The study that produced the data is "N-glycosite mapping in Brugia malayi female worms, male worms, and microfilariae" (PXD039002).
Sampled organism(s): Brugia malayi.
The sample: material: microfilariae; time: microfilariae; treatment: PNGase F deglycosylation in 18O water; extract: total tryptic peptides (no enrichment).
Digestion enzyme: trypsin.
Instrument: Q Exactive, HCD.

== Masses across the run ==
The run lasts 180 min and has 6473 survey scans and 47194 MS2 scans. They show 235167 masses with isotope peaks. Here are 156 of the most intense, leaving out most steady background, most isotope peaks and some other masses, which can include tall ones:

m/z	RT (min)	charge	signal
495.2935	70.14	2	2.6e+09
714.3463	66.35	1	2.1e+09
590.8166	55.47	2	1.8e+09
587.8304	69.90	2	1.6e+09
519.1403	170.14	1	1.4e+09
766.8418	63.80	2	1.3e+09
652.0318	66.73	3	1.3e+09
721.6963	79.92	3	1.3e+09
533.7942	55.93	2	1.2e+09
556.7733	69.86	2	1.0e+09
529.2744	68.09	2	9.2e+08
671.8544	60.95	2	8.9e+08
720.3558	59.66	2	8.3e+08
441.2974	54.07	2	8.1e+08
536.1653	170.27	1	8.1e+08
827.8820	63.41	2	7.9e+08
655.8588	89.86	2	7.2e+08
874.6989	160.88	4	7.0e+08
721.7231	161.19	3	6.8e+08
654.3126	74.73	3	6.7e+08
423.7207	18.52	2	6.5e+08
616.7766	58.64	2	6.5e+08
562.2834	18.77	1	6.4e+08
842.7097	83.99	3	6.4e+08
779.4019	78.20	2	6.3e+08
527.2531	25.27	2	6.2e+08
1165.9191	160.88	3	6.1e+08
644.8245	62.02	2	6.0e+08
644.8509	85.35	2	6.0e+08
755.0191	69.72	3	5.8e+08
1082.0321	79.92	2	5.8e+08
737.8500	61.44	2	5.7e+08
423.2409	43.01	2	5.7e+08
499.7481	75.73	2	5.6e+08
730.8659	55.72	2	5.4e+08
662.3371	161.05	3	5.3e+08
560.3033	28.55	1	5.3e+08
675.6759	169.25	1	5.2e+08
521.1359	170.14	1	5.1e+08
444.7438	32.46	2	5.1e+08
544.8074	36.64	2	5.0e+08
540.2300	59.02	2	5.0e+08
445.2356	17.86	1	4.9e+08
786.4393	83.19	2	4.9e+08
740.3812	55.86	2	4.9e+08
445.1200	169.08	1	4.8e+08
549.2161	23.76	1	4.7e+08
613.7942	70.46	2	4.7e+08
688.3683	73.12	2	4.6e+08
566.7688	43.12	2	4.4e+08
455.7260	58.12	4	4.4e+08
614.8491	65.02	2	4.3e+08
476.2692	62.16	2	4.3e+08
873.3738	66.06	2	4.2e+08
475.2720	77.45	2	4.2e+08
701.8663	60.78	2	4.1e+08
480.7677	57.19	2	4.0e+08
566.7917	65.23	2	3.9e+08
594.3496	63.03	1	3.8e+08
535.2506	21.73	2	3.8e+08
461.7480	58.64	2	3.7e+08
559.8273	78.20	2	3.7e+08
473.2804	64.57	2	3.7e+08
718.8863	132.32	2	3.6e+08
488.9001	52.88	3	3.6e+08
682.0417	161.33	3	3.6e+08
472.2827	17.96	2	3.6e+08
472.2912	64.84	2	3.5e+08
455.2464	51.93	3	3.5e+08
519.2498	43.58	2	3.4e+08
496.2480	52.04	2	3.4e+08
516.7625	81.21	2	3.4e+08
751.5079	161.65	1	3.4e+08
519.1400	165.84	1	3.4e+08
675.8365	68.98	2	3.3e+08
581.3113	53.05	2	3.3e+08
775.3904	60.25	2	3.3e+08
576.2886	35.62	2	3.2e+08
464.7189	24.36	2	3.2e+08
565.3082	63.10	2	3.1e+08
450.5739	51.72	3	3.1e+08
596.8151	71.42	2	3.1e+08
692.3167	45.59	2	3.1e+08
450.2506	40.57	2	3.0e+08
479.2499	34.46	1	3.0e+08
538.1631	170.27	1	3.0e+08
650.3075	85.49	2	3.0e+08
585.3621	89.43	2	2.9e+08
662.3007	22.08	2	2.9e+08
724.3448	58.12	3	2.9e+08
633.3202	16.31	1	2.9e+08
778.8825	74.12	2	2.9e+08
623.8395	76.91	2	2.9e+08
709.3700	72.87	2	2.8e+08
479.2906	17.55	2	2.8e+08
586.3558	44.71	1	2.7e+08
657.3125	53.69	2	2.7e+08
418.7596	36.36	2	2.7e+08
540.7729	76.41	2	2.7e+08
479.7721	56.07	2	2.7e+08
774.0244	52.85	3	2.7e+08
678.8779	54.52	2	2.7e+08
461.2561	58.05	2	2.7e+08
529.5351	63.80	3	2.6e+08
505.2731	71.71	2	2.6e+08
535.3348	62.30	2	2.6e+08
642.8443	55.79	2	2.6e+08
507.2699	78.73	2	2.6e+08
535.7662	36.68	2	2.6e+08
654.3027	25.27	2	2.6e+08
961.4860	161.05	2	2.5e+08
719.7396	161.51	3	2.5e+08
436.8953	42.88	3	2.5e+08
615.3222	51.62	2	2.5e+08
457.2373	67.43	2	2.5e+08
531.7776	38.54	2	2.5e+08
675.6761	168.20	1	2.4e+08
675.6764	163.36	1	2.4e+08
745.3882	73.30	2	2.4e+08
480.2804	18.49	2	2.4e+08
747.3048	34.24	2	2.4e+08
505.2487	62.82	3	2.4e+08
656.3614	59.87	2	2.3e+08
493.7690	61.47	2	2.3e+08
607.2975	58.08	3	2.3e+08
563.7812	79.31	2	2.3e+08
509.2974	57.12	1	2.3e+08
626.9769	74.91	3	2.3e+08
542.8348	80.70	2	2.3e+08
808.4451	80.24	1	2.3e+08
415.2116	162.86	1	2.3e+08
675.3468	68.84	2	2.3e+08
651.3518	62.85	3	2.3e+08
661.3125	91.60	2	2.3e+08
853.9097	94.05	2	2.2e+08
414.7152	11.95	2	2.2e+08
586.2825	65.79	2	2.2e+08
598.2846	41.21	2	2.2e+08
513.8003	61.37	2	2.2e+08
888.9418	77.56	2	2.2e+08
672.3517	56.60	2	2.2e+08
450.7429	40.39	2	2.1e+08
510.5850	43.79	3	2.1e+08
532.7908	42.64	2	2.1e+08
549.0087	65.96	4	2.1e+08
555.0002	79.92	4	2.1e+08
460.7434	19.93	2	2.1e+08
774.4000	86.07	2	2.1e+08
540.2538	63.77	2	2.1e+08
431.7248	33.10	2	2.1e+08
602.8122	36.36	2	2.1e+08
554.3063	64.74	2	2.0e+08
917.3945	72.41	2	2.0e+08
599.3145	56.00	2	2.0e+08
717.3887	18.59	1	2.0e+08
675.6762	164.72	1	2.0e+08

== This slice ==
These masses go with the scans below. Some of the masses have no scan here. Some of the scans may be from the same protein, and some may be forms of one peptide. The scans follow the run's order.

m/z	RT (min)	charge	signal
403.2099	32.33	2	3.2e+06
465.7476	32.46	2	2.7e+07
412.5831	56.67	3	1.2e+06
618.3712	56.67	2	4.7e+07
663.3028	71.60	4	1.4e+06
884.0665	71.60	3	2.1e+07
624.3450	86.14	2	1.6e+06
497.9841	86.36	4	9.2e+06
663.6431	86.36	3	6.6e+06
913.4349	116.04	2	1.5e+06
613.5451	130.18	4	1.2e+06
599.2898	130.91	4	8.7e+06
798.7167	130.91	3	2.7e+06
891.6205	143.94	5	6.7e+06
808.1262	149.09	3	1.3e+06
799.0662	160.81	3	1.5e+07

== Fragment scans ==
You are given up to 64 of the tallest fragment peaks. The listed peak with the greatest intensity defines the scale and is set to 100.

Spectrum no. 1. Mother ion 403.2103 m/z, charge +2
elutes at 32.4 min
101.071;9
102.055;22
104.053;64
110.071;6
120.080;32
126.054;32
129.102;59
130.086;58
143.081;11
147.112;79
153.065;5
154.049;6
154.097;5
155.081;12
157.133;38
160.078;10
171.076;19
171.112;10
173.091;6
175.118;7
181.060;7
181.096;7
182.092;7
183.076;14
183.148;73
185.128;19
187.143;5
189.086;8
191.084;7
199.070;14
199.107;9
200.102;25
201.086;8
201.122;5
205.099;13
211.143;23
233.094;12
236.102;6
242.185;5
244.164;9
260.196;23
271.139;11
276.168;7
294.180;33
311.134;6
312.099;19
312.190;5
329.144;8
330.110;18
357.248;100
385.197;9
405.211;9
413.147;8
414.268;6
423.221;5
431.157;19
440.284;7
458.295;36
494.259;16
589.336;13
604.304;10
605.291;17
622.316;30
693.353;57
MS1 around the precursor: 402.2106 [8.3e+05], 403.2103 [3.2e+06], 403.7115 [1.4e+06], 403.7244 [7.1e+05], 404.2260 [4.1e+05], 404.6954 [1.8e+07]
Ions assigned: 147.112 -> y1, 260.196 -> y2, 357.248 -> y3, 458.295 -> y4, 589.336 -> y5, 129.102 -> y1-H2O, 130.086 -> y1-NH3, 242.185 -> y2-H2O, 440.284 -> y4-H2O, 199.070 -> b2-H2O, 330.110 -> b3-H2O, 431.157 -> b4-H2O, 102.055 -> a1, 189.086 -> a2, 294.180 -> int(TPI-H2O), 312.190 -> int(TPI), 104.053 -> imm M
Assignment: ESMTPIK, confident
Source protein: inorganic diphosphatase (bma-pyp-1, A0A0H5S079)

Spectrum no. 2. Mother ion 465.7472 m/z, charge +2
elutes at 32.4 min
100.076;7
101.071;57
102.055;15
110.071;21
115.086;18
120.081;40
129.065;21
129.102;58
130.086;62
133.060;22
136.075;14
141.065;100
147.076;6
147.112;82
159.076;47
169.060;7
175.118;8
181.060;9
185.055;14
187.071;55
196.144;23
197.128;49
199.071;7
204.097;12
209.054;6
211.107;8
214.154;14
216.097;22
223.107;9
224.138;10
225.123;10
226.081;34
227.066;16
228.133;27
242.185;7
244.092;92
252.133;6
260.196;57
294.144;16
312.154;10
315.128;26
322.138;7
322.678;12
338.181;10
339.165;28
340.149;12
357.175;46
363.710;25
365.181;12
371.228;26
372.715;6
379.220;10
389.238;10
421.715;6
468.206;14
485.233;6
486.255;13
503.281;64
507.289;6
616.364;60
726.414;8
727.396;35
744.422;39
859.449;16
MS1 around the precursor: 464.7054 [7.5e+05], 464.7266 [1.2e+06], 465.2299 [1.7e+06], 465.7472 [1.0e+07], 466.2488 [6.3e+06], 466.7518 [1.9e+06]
Ions assigned: 147.112 -> y1, 260.196 -> y2, 389.238 -> y3, 503.281 -> y4, 616.364 -> y5, 744.422 -> y6, 372.715 -> y6(2+), 859.449 -> y7, 187.071 -> b2, 315.128 -> b3, 129.102 -> y1-H2O, 130.086 -> y1-NH3, 242.185 -> y2-H2O, 371.228 -> y3-H2O, 486.255 -> y4-NH3, 726.414 -> y6-H2O, 727.396 -> y6-NH3, 363.710 -> y6-H2O(2+), 421.715 -> y7-NH3(2+), 169.060 -> b2-H2O, 159.076 -> a2, 216.097 -> int(DQ-CO), 228.133 -> int(IN), 244.092 -> int(DQ), 357.175 -> int(DQI), 485.233 -> int(QINE), 101.071 -> imm Q, 102.055 -> imm E
Assignment: ADQINEIK, confident
Source protein: inorganic diphosphatase (bma-pyp-1, A0A0H5S079)

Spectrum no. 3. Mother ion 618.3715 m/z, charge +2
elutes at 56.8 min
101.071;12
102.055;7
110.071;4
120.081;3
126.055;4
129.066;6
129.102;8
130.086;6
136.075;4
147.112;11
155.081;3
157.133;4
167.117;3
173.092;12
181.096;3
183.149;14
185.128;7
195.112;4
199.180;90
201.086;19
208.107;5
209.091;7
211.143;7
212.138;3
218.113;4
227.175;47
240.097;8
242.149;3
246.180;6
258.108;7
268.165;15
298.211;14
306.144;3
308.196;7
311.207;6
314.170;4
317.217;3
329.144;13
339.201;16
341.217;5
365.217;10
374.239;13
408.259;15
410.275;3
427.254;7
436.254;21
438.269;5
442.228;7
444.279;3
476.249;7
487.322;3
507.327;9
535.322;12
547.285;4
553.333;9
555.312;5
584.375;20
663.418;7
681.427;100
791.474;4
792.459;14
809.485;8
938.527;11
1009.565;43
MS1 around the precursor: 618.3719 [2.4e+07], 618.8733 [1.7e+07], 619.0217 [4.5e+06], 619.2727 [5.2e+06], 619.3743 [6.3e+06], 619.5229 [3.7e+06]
Ions assigned: 147.112 -> y1, 246.180 -> y2, 317.217 -> y3, 374.239 -> y4, 487.322 -> y5, 584.375 -> y6, 681.427 -> y7, 341.217 -> y7(2+), 809.485 -> y8, 938.527 -> y9, 1009.565 -> y10, 227.175 -> b2, 298.211 -> b3, 427.254 -> b4, 555.312 -> b5, 129.102 -> y1-H2O, 130.086 -> y1-NH3, 792.459 -> y8-NH3, 199.180 -> a2, 129.066 -> int(GA), 157.133 -> int(IA-CO), 167.117 -> int(PP-CO), 173.092 -> int(AE-CO), 183.149 -> int(PL-CO), 185.128 -> int(IA), 195.112 -> int(PP), 201.086 -> int(AE), 211.143 -> int(PL), 240.097 -> int(EQ-H2O), 242.149 -> int(LGA), 258.108 -> int(EQ), 268.165 -> int(PLG), 308.196 -> int(PPL), 314.170 -> int(IAE), 329.144 -> int(AEQ), 339.201 -> int(PLGA), 365.217 -> int(PPLG), 436.254 -> int(QPPL), 438.269 -> int(PLGAV), 442.228 -> int(IAEQ), 535.322 -> int(PPLGAV), 101.071 -> imm Q, 102.055 -> imm E
Assignment: IIAEQPPLGAVK, confident
Source protein: inorganic diphosphatase (bma-pyp-1, A0A0H5S079)

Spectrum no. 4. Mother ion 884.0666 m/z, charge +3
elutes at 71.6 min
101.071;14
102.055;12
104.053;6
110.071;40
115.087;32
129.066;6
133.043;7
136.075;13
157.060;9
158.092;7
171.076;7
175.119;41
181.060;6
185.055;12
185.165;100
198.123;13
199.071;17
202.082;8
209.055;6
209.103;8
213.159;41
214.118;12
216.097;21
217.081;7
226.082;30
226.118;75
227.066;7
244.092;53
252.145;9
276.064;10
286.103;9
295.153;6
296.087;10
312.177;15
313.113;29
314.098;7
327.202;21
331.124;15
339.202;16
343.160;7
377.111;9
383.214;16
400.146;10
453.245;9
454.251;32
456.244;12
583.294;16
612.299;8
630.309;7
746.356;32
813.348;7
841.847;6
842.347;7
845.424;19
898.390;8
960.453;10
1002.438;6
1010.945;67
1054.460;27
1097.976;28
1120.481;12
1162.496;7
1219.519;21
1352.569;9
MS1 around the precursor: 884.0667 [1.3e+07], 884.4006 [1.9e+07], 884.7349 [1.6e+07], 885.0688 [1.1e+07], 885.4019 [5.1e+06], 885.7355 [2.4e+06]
Ions assigned: 175.119 -> y1, 312.177 -> y2, 383.214 -> y3, 454.251 -> y4, 583.294 -> y5, 746.356 -> y6, 845.424 -> y7, 960.453 -> y8, 1120.481 -> y9, 1352.569 -> y11, 841.847 -> y14(2+), 898.390 -> y15(2+), 1010.945 -> y17(2+), 1054.460 -> y18(2+), 1097.976 -> y19(2+), 1162.496 -> y20(2+), 1219.519 -> y21(2+), 813.348 -> y21(3+), 213.159 -> b2, 327.202 -> b3, 456.244 -> b4, 630.309 -> b6, 158.092 -> y1-NH3, 295.153 -> y2-NH3, 1002.438 -> y17-NH3(2+), 612.299 -> b6-H2O, 185.165 -> a2, 198.123 -> int(PQ-CO), 199.071 -> int(ES-H2O), 202.082 -> int(NS), 209.103 -> int(AH), 214.118 -> int(VN), 216.097 -> int(NE-CO), 217.081 -> int(ES), 226.082 -> int(NE-H2O), 226.118 -> int(PQ), 244.092 -> int(NE), 276.064 -> int(C(cam)D), 313.113 -> int(NES-H2O), 331.124 -> int(NES), 339.202 -> int(PQL), 343.160 -> int(VNE), 377.111 -> int(TC(cam)D), 453.245 -> int(PQLN), 101.071 -> imm Q, 102.055 -> imm E, 104.053 -> imm M, 110.071 -> imm H, 133.043 -> imm C(cam), 136.075 -> imm Y, 842.347 -> y14(2+) 13C
Assignment: LVNESSPQLNSEMTC(cam)DVYEAAHR, confident
Source protein: inorganic diphosphatase (bma-pyp-1, A0A0H5S079)

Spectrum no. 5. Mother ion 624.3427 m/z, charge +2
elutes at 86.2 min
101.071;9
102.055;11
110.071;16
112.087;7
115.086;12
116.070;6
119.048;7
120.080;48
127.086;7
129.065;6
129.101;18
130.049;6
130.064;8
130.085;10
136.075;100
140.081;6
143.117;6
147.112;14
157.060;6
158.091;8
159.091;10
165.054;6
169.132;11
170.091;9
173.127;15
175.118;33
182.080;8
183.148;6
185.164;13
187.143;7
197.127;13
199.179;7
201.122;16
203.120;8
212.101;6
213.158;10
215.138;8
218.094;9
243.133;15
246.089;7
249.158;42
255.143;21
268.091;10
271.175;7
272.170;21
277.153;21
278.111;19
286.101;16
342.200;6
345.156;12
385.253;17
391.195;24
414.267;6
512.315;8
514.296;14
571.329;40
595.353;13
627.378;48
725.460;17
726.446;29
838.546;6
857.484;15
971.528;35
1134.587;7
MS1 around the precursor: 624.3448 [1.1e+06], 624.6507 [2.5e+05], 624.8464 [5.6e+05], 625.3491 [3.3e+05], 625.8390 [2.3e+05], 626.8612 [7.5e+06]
Ions assigned: 175.118 -> y1, 272.170 -> y2, 385.253 -> y3, 514.296 -> y4, 627.378 -> y5, 726.446 -> y6, 857.484 -> y7, 971.528 -> y8, 1134.587 -> y9, 277.153 -> b2, 391.195 -> b3, 158.091 -> y1-NH3, 255.143 -> y2-NH3, 249.158 -> a2, 185.164 -> int(VI-CO), 213.158 -> int(VI), 215.138 -> int(IE-CO), 218.094 -> int(NM-CO), 243.133 -> int(IE), 246.089 -> int(NM), 278.111 -> int(YN), 342.200 -> int(VIE), 345.156 -> int(NMV), 102.055 -> imm E, 112.087 -> imm R-NH3, 136.075 -> imm Y
Assignment: IYNMVIEIPR, confident
Source protein: inorganic diphosphatase (bma-pyp-1, A0A0H5S079)

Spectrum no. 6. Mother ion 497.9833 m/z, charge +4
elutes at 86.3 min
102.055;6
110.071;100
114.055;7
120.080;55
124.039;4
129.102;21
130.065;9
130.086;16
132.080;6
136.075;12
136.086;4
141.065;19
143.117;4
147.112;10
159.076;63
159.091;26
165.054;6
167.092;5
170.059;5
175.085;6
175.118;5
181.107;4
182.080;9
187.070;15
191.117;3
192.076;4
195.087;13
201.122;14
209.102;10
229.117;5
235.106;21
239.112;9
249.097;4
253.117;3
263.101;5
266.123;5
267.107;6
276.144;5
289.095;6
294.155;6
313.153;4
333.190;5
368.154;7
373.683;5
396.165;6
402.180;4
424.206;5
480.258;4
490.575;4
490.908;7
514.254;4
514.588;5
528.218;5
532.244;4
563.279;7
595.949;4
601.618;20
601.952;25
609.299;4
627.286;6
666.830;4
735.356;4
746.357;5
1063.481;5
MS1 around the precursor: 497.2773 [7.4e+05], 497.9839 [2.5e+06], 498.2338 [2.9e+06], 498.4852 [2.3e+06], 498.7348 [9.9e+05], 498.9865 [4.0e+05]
Ions assigned: 147.112 -> y1, 333.190 -> y2, 480.258 -> y3, 609.299 -> y4, 746.357 -> y5, 373.683 -> y5(2+), 424.206 -> y6(2+), 1063.481 -> y8, 532.244 -> y8(2+), 666.830 -> y11(2+), 735.356 -> y12(2+), 490.575 -> y12(3+), 514.254 -> y13(3+), 563.279 -> y14(3+), 601.618 -> y15(3+), 187.070 -> b2, 129.102 -> y1-H2O, 130.086 -> y1-NH3, 159.076 -> a2, 167.092 -> int(HG-CO), 181.107 -> int(AH-CO), 195.087 -> int(HG), 201.122 -> int(IS), 209.102 -> int(AH), 235.106 -> int(DF-CO), 239.112 -> int(TH), 249.097 -> int(HE-H2O), 263.101 -> int(DF), 266.123 -> int(AHG), 267.107 -> int(HE), 294.155 -> int(HGV), 368.154 -> int(ETH), 102.055 -> imm E, 110.071 -> imm H, 120.080 -> imm F, 159.091 -> imm W, 490.908 -> y12(3+) 13C, 514.588 -> y13(3+) 13C, 601.952 -> y15(3+) 13C
Assignment: DADFAHGVISETHEFWK, confident
Source protein: inorganic diphosphatase (bma-pyp-1, A0A0H5S079)

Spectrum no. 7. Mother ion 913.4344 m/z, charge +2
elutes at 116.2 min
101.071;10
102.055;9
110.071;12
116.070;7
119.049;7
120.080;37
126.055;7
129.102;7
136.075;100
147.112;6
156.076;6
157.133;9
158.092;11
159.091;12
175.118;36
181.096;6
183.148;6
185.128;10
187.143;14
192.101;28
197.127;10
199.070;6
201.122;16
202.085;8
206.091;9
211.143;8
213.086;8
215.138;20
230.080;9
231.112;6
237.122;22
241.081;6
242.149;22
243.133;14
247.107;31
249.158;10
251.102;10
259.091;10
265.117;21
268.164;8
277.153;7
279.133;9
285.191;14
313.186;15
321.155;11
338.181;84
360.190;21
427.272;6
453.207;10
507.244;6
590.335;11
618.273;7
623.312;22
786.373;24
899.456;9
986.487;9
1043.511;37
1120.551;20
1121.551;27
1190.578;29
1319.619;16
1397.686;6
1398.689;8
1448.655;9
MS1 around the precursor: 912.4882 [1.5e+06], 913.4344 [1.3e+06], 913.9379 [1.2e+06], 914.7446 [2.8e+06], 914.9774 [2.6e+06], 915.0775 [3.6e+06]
Ions assigned: 175.118 -> y1, 338.181 -> y2, 453.207 -> y3, 623.312 -> y5, 786.373 -> y6, 899.456 -> y7, 986.487 -> y8, 1043.511 -> y9, 1190.578 -> y10, 1319.619 -> y11, 1448.655 -> y12, 265.117 -> b2, 507.244 -> b4, 158.092 -> y1-NH3, 321.155 -> y2-NH3, 247.107 -> b2-H2O, 360.190 -> b3-H2O, 618.273 -> b5-H2O, 237.122 -> a2, 187.143 -> int(TI-CO), 197.127 -> int(TI-H2O), 201.122 -> int(SL), 215.138 -> int(TI), 241.081 -> int(EE-H2O), 243.133 -> int(IE), 249.158 -> int(LY-CO), 259.091 -> int(EE), 277.153 -> int(LY), 102.055 -> imm E, 120.080 -> imm F, 136.075 -> imm Y
Assignment: YTIEEFGSLYGLDYR, confident
Source protein: inorganic diphosphatase (bma-pyp-1, A0A0H5S079)

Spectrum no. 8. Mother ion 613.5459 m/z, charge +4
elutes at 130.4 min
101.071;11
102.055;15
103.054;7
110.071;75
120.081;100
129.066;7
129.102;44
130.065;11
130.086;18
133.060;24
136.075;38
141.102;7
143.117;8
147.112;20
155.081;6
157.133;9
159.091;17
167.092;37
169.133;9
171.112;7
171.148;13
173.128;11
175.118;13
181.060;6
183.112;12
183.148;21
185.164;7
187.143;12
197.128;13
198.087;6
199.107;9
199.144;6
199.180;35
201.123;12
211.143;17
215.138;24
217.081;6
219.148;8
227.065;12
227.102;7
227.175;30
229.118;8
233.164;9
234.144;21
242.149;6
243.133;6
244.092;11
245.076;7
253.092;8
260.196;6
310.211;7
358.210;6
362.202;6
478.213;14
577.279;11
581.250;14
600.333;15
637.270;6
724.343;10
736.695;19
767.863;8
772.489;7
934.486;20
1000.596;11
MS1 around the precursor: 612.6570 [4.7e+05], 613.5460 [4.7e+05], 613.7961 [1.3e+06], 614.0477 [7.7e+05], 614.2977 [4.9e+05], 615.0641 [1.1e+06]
Ions assigned: 147.112 -> y1, 234.144 -> y2, 478.213 -> y4, 577.279 -> y5, 724.343 -> y6, 934.486 -> y8, 736.695 -> y19(3+), 244.092 -> b2, 129.102 -> y1-H2O, 130.086 -> y1-NH3, 227.065 -> b2-NH3, 358.210 -> int(PLF), 101.071 -> imm Q, 102.055 -> imm E, 110.071 -> imm H, 120.081 -> imm F, 159.091 -> imm W
Assignment: DQSGSH(cam)ISPWHDIPLFVDESK, unlikely; else DQSGSHISPWH(cam)DIPLFVDESK, unlikely
Source protein: inorganic diphosphatase (bma-pyp-1, A0A0H5S079), if the peptide is right

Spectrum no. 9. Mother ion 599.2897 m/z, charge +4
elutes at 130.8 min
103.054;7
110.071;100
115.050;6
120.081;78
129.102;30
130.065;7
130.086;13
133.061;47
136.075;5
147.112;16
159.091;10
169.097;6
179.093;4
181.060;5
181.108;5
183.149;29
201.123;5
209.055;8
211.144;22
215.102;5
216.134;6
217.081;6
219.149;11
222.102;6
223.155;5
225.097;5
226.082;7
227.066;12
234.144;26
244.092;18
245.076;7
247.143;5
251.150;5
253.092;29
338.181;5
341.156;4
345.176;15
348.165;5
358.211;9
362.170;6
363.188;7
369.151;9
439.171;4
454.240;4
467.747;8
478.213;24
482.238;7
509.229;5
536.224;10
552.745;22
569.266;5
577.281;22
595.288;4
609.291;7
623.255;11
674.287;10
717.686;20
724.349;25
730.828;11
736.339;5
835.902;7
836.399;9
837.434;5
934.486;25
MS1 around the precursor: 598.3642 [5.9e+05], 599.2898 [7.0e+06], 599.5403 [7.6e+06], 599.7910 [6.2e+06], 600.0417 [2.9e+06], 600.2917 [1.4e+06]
Ions assigned: 147.112 -> y1, 234.144 -> y2, 363.188 -> y3, 478.213 -> y4, 577.281 -> y5, 724.349 -> y6, 837.434 -> y7, 934.486 -> y8, 467.747 -> y8(2+), 717.686 -> y19(3+), 244.092 -> b2, 674.287 -> b12(2+), 730.828 -> b13(2+), 835.902 -> b15(2+), 129.102 -> y1-H2O, 130.086 -> y1-NH3, 216.134 -> y2-H2O, 345.176 -> y3-H2O, 226.082 -> b2-H2O, 227.066 -> b2-NH3, 183.149 -> int(IP-CO), 201.123 -> int(IS), 211.144 -> int(IP), 215.102 -> int(VD), 217.081 -> int(ES), 219.149 -> int(FV-CO), 223.155 -> int(HI-CO), 225.097 -> int(SH), 245.076 -> int(DE), 247.143 -> int(FV), 251.150 -> int(HI), 253.092 -> int(HD), 338.181 -> int(SHI), 358.211 -> int(PLF), 362.170 -> int(FVD), 369.151 -> int(SGSH), 439.171 -> int(WHD), 536.224 -> int(PWHD), 110.071 -> imm H, 120.081 -> imm F, 159.091 -> imm W, 836.399 -> b15(2+) 13C
Assignment: DQSGSHISPWHDIPLFVDESK, confident
Source protein: inorganic diphosphatase (bma-pyp-1, A0A0H5S079)

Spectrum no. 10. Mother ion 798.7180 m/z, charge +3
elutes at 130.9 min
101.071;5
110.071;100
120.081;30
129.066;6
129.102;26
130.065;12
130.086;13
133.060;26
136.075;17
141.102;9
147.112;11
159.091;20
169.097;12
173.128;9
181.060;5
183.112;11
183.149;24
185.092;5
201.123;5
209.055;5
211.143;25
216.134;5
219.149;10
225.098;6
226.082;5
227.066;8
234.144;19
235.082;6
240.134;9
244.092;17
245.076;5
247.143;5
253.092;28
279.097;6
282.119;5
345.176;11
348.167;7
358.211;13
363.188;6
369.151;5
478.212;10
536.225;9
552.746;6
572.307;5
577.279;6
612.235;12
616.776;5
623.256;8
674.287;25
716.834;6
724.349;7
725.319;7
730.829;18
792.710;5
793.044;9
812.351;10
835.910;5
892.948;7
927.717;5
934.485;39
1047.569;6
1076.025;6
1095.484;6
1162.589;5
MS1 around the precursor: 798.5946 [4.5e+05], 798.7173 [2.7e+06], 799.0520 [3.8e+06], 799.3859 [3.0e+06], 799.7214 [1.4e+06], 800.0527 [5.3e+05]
The same neutral mass as scan 9, in a different charge state and at about the same time. Recurring here: that scan's b13(2+), y1, y2, y3, y4, y5, y6 and y8.
Ions assigned: 147.112 -> y1, 234.144 -> y2, 363.188 -> y3, 478.212 -> y4, 577.279 -> y5, 724.349 -> y6, 934.485 -> y8, 1047.569 -> y9, 1162.589 -> y10, 1076.025 -> y19(2+), 244.092 -> b2, 612.235 -> b6, 725.319 -> b7, 812.351 -> b8, 1095.484 -> b10, 616.776 -> b11(2+), 674.287 -> b12(2+), 730.829 -> b13(2+), 129.102 -> y1-H2O, 130.086 -> y1-NH3, 216.134 -> y2-H2O, 345.176 -> y3-H2O, 226.082 -> b2-H2O, 227.066 -> b2-NH3, 792.710 -> p-H2O(3+), 793.044 -> p-NH3(3+), 173.128 -> int(IS-CO), 183.112 -> int(IS-H2O), 183.149 -> int(IP-CO), 185.092 -> int(SP), 201.123 -> int(IS), 211.143 -> int(IP), 219.149 -> int(FV-CO), 225.098 -> int(SH), 245.076 -> int(DE), 247.143 -> int(FV), 253.092 -> int(HD), 282.119 -> int(GSH), 358.211 -> int(PLF), 369.151 -> int(SGSH), 536.225 -> int(PWHD), 572.307 -> int(PLFVD), 101.071 -> imm Q, 110.071 -> imm H, 120.081 -> imm F, 159.091 -> imm W
Assignment: DQSGSHISPWHDIPLFVDESK, confident
Source protein: inorganic diphosphatase (bma-pyp-1, A0A0H5S079)

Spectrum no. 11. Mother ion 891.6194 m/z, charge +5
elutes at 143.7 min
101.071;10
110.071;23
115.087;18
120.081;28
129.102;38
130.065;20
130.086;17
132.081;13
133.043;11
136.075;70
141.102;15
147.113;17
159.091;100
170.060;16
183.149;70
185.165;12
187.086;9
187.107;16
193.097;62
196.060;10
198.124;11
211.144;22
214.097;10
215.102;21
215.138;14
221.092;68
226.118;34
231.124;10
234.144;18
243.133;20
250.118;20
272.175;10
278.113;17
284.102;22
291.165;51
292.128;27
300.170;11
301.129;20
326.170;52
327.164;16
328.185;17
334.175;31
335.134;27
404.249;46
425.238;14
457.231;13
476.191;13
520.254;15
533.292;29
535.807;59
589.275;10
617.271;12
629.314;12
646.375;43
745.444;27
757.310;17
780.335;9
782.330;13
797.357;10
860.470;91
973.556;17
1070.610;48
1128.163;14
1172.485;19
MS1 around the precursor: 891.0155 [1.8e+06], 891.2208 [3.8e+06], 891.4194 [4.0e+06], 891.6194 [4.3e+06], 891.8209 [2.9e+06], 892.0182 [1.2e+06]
Ions assigned: 147.113 -> y1, 234.144 -> y2, 291.165 -> y3, 404.249 -> y4, 533.292 -> y5, 646.375 -> y6, 745.444 -> y7, 860.470 -> y8, 973.556 -> y9, 1070.610 -> y10, 535.807 -> y10(2+), 221.092 -> b2, 334.175 -> b3, 520.254 -> b4, 797.357 -> b6, 129.102 -> y1-H2O, 130.086 -> y1-NH3, 617.271 -> b5-NH3, 780.335 -> b6-NH3, 193.097 -> a2, 183.149 -> int(LP-CO), 187.107 -> int(DV-CO), 198.124 -> int(PQ-CO), 211.144 -> int(LP), 215.102 -> int(DV), 215.138 -> int(IE-CO), 226.118 -> int(PQ), 243.133 -> int(IE), 250.118 -> int(NY-CO), 272.175 -> int(IW-CO), 278.113 -> int(NY), 292.128 -> int(YGA), 300.170 -> int(IW), 301.129 -> int(WN), 326.170 -> int(DPI), 327.164 -> int(PQT), 328.185 -> int(IDV), 335.134 -> int(NYG), 425.238 -> int(PIDV), 457.231 -> int(DVIE), 629.314 -> int(PKHEH), 757.310 -> int(PQTWED), 101.071 -> imm Q, 110.071 -> imm H, 133.043 -> imm C(cam), 136.075 -> imm Y, 159.091 -> imm W
Assignment: GYIWNYGALPQTWEDPKHEHPATGAC(cam)GDNDPIDVIEIGSK via the M+3 peak, possible; else GYIWNYGALPQTWEDPKHEHPATGAC(cam)GDN(deam)DPIDVIEIGSK via the M+2 peak, unlikely; else GYIWNYGALPQ(deam)TWEDPKHEHPATGAC(cam)GDNDPIDVIEIGSK via the M+2 peak, unlikely
Source protein: inorganic diphosphatase (bma-pyp-1, A0A0H5S079)

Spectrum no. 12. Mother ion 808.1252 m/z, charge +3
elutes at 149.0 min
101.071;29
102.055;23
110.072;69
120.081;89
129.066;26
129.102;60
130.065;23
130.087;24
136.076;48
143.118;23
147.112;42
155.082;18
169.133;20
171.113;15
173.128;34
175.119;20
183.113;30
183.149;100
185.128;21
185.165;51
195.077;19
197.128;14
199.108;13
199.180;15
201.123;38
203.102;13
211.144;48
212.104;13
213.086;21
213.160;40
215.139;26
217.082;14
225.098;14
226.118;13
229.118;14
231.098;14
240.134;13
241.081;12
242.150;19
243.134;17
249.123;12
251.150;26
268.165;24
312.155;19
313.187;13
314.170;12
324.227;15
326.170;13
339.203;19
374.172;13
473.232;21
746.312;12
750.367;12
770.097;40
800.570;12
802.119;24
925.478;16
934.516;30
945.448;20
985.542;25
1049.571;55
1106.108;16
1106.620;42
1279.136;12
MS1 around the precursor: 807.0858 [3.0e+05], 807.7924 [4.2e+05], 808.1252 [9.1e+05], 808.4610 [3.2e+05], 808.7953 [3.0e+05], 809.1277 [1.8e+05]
Ions assigned: nothing assigned
Assignment: none found

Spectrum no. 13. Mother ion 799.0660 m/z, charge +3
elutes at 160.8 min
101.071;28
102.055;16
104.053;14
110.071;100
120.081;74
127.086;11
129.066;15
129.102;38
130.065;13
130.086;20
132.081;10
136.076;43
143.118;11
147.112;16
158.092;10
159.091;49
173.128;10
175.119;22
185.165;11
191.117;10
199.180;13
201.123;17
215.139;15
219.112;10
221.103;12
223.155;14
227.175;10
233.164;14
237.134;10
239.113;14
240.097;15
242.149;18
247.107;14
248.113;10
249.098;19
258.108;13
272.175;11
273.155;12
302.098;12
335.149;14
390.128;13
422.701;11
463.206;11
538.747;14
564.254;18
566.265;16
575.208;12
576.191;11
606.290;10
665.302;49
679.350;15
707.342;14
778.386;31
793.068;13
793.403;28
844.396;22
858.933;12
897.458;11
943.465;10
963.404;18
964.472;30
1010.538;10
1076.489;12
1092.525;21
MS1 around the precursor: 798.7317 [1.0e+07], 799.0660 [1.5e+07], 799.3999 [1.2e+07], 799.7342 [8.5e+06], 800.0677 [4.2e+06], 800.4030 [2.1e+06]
Ions assigned: nothing assigned
Assignment: unidentified

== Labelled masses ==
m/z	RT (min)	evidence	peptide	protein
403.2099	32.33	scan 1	ESMTPIK	bma-pyp-1
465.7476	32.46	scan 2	ADQINEIK	bma-pyp-1
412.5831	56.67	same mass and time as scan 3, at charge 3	IIAEQPPLGAVK	bma-pyp-1
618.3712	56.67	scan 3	IIAEQPPLGAVK	bma-pyp-1
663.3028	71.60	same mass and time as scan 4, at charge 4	LVNESSPQLNSEMTC(cam)DVYEAAHR	bma-pyp-1
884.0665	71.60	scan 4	LVNESSPQLNSEMTC(cam)DVYEAAHR	bma-pyp-1
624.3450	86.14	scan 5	IYNMVIEIPR	bma-pyp-1
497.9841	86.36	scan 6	DADFAHGVISETHEFWK	bma-pyp-1
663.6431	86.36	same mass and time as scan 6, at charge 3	DADFAHGVISETHEFWK	bma-pyp-1
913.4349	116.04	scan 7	YTIEEFGSLYGLDYR	bma-pyp-1
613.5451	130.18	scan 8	DQSGSH(cam)ISPWHDIPLFVDESK (only a guess)	bma-pyp-1, if the peptide is right
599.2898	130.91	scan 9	DQSGSHISPWHDIPLFVDESK	bma-pyp-1
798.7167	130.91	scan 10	DQSGSHISPWHDIPLFVDESK	bma-pyp-1
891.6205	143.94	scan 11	GYIWNYGALPQTWEDPKHEHPATGAC(cam)GDNDPIDVIEIGSK via the M+3 peak (uncertain)	bma-pyp-1
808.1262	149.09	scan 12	unassigned	-
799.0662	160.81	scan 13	unassigned	-

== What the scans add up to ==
- Scans 1, 2, 3, 4, 5, 6, 7, 9, 10 and 11: 9 peptides of inorganic diphosphatase (bma-pyp-1, A0A0H5S079). These scans cover residues 59-73, 78-98, 100-109, 121-127, 146-185, 223-230, 269-285, 287-309 and 318-329 of its 343 residues. Scan 8 may belong here too.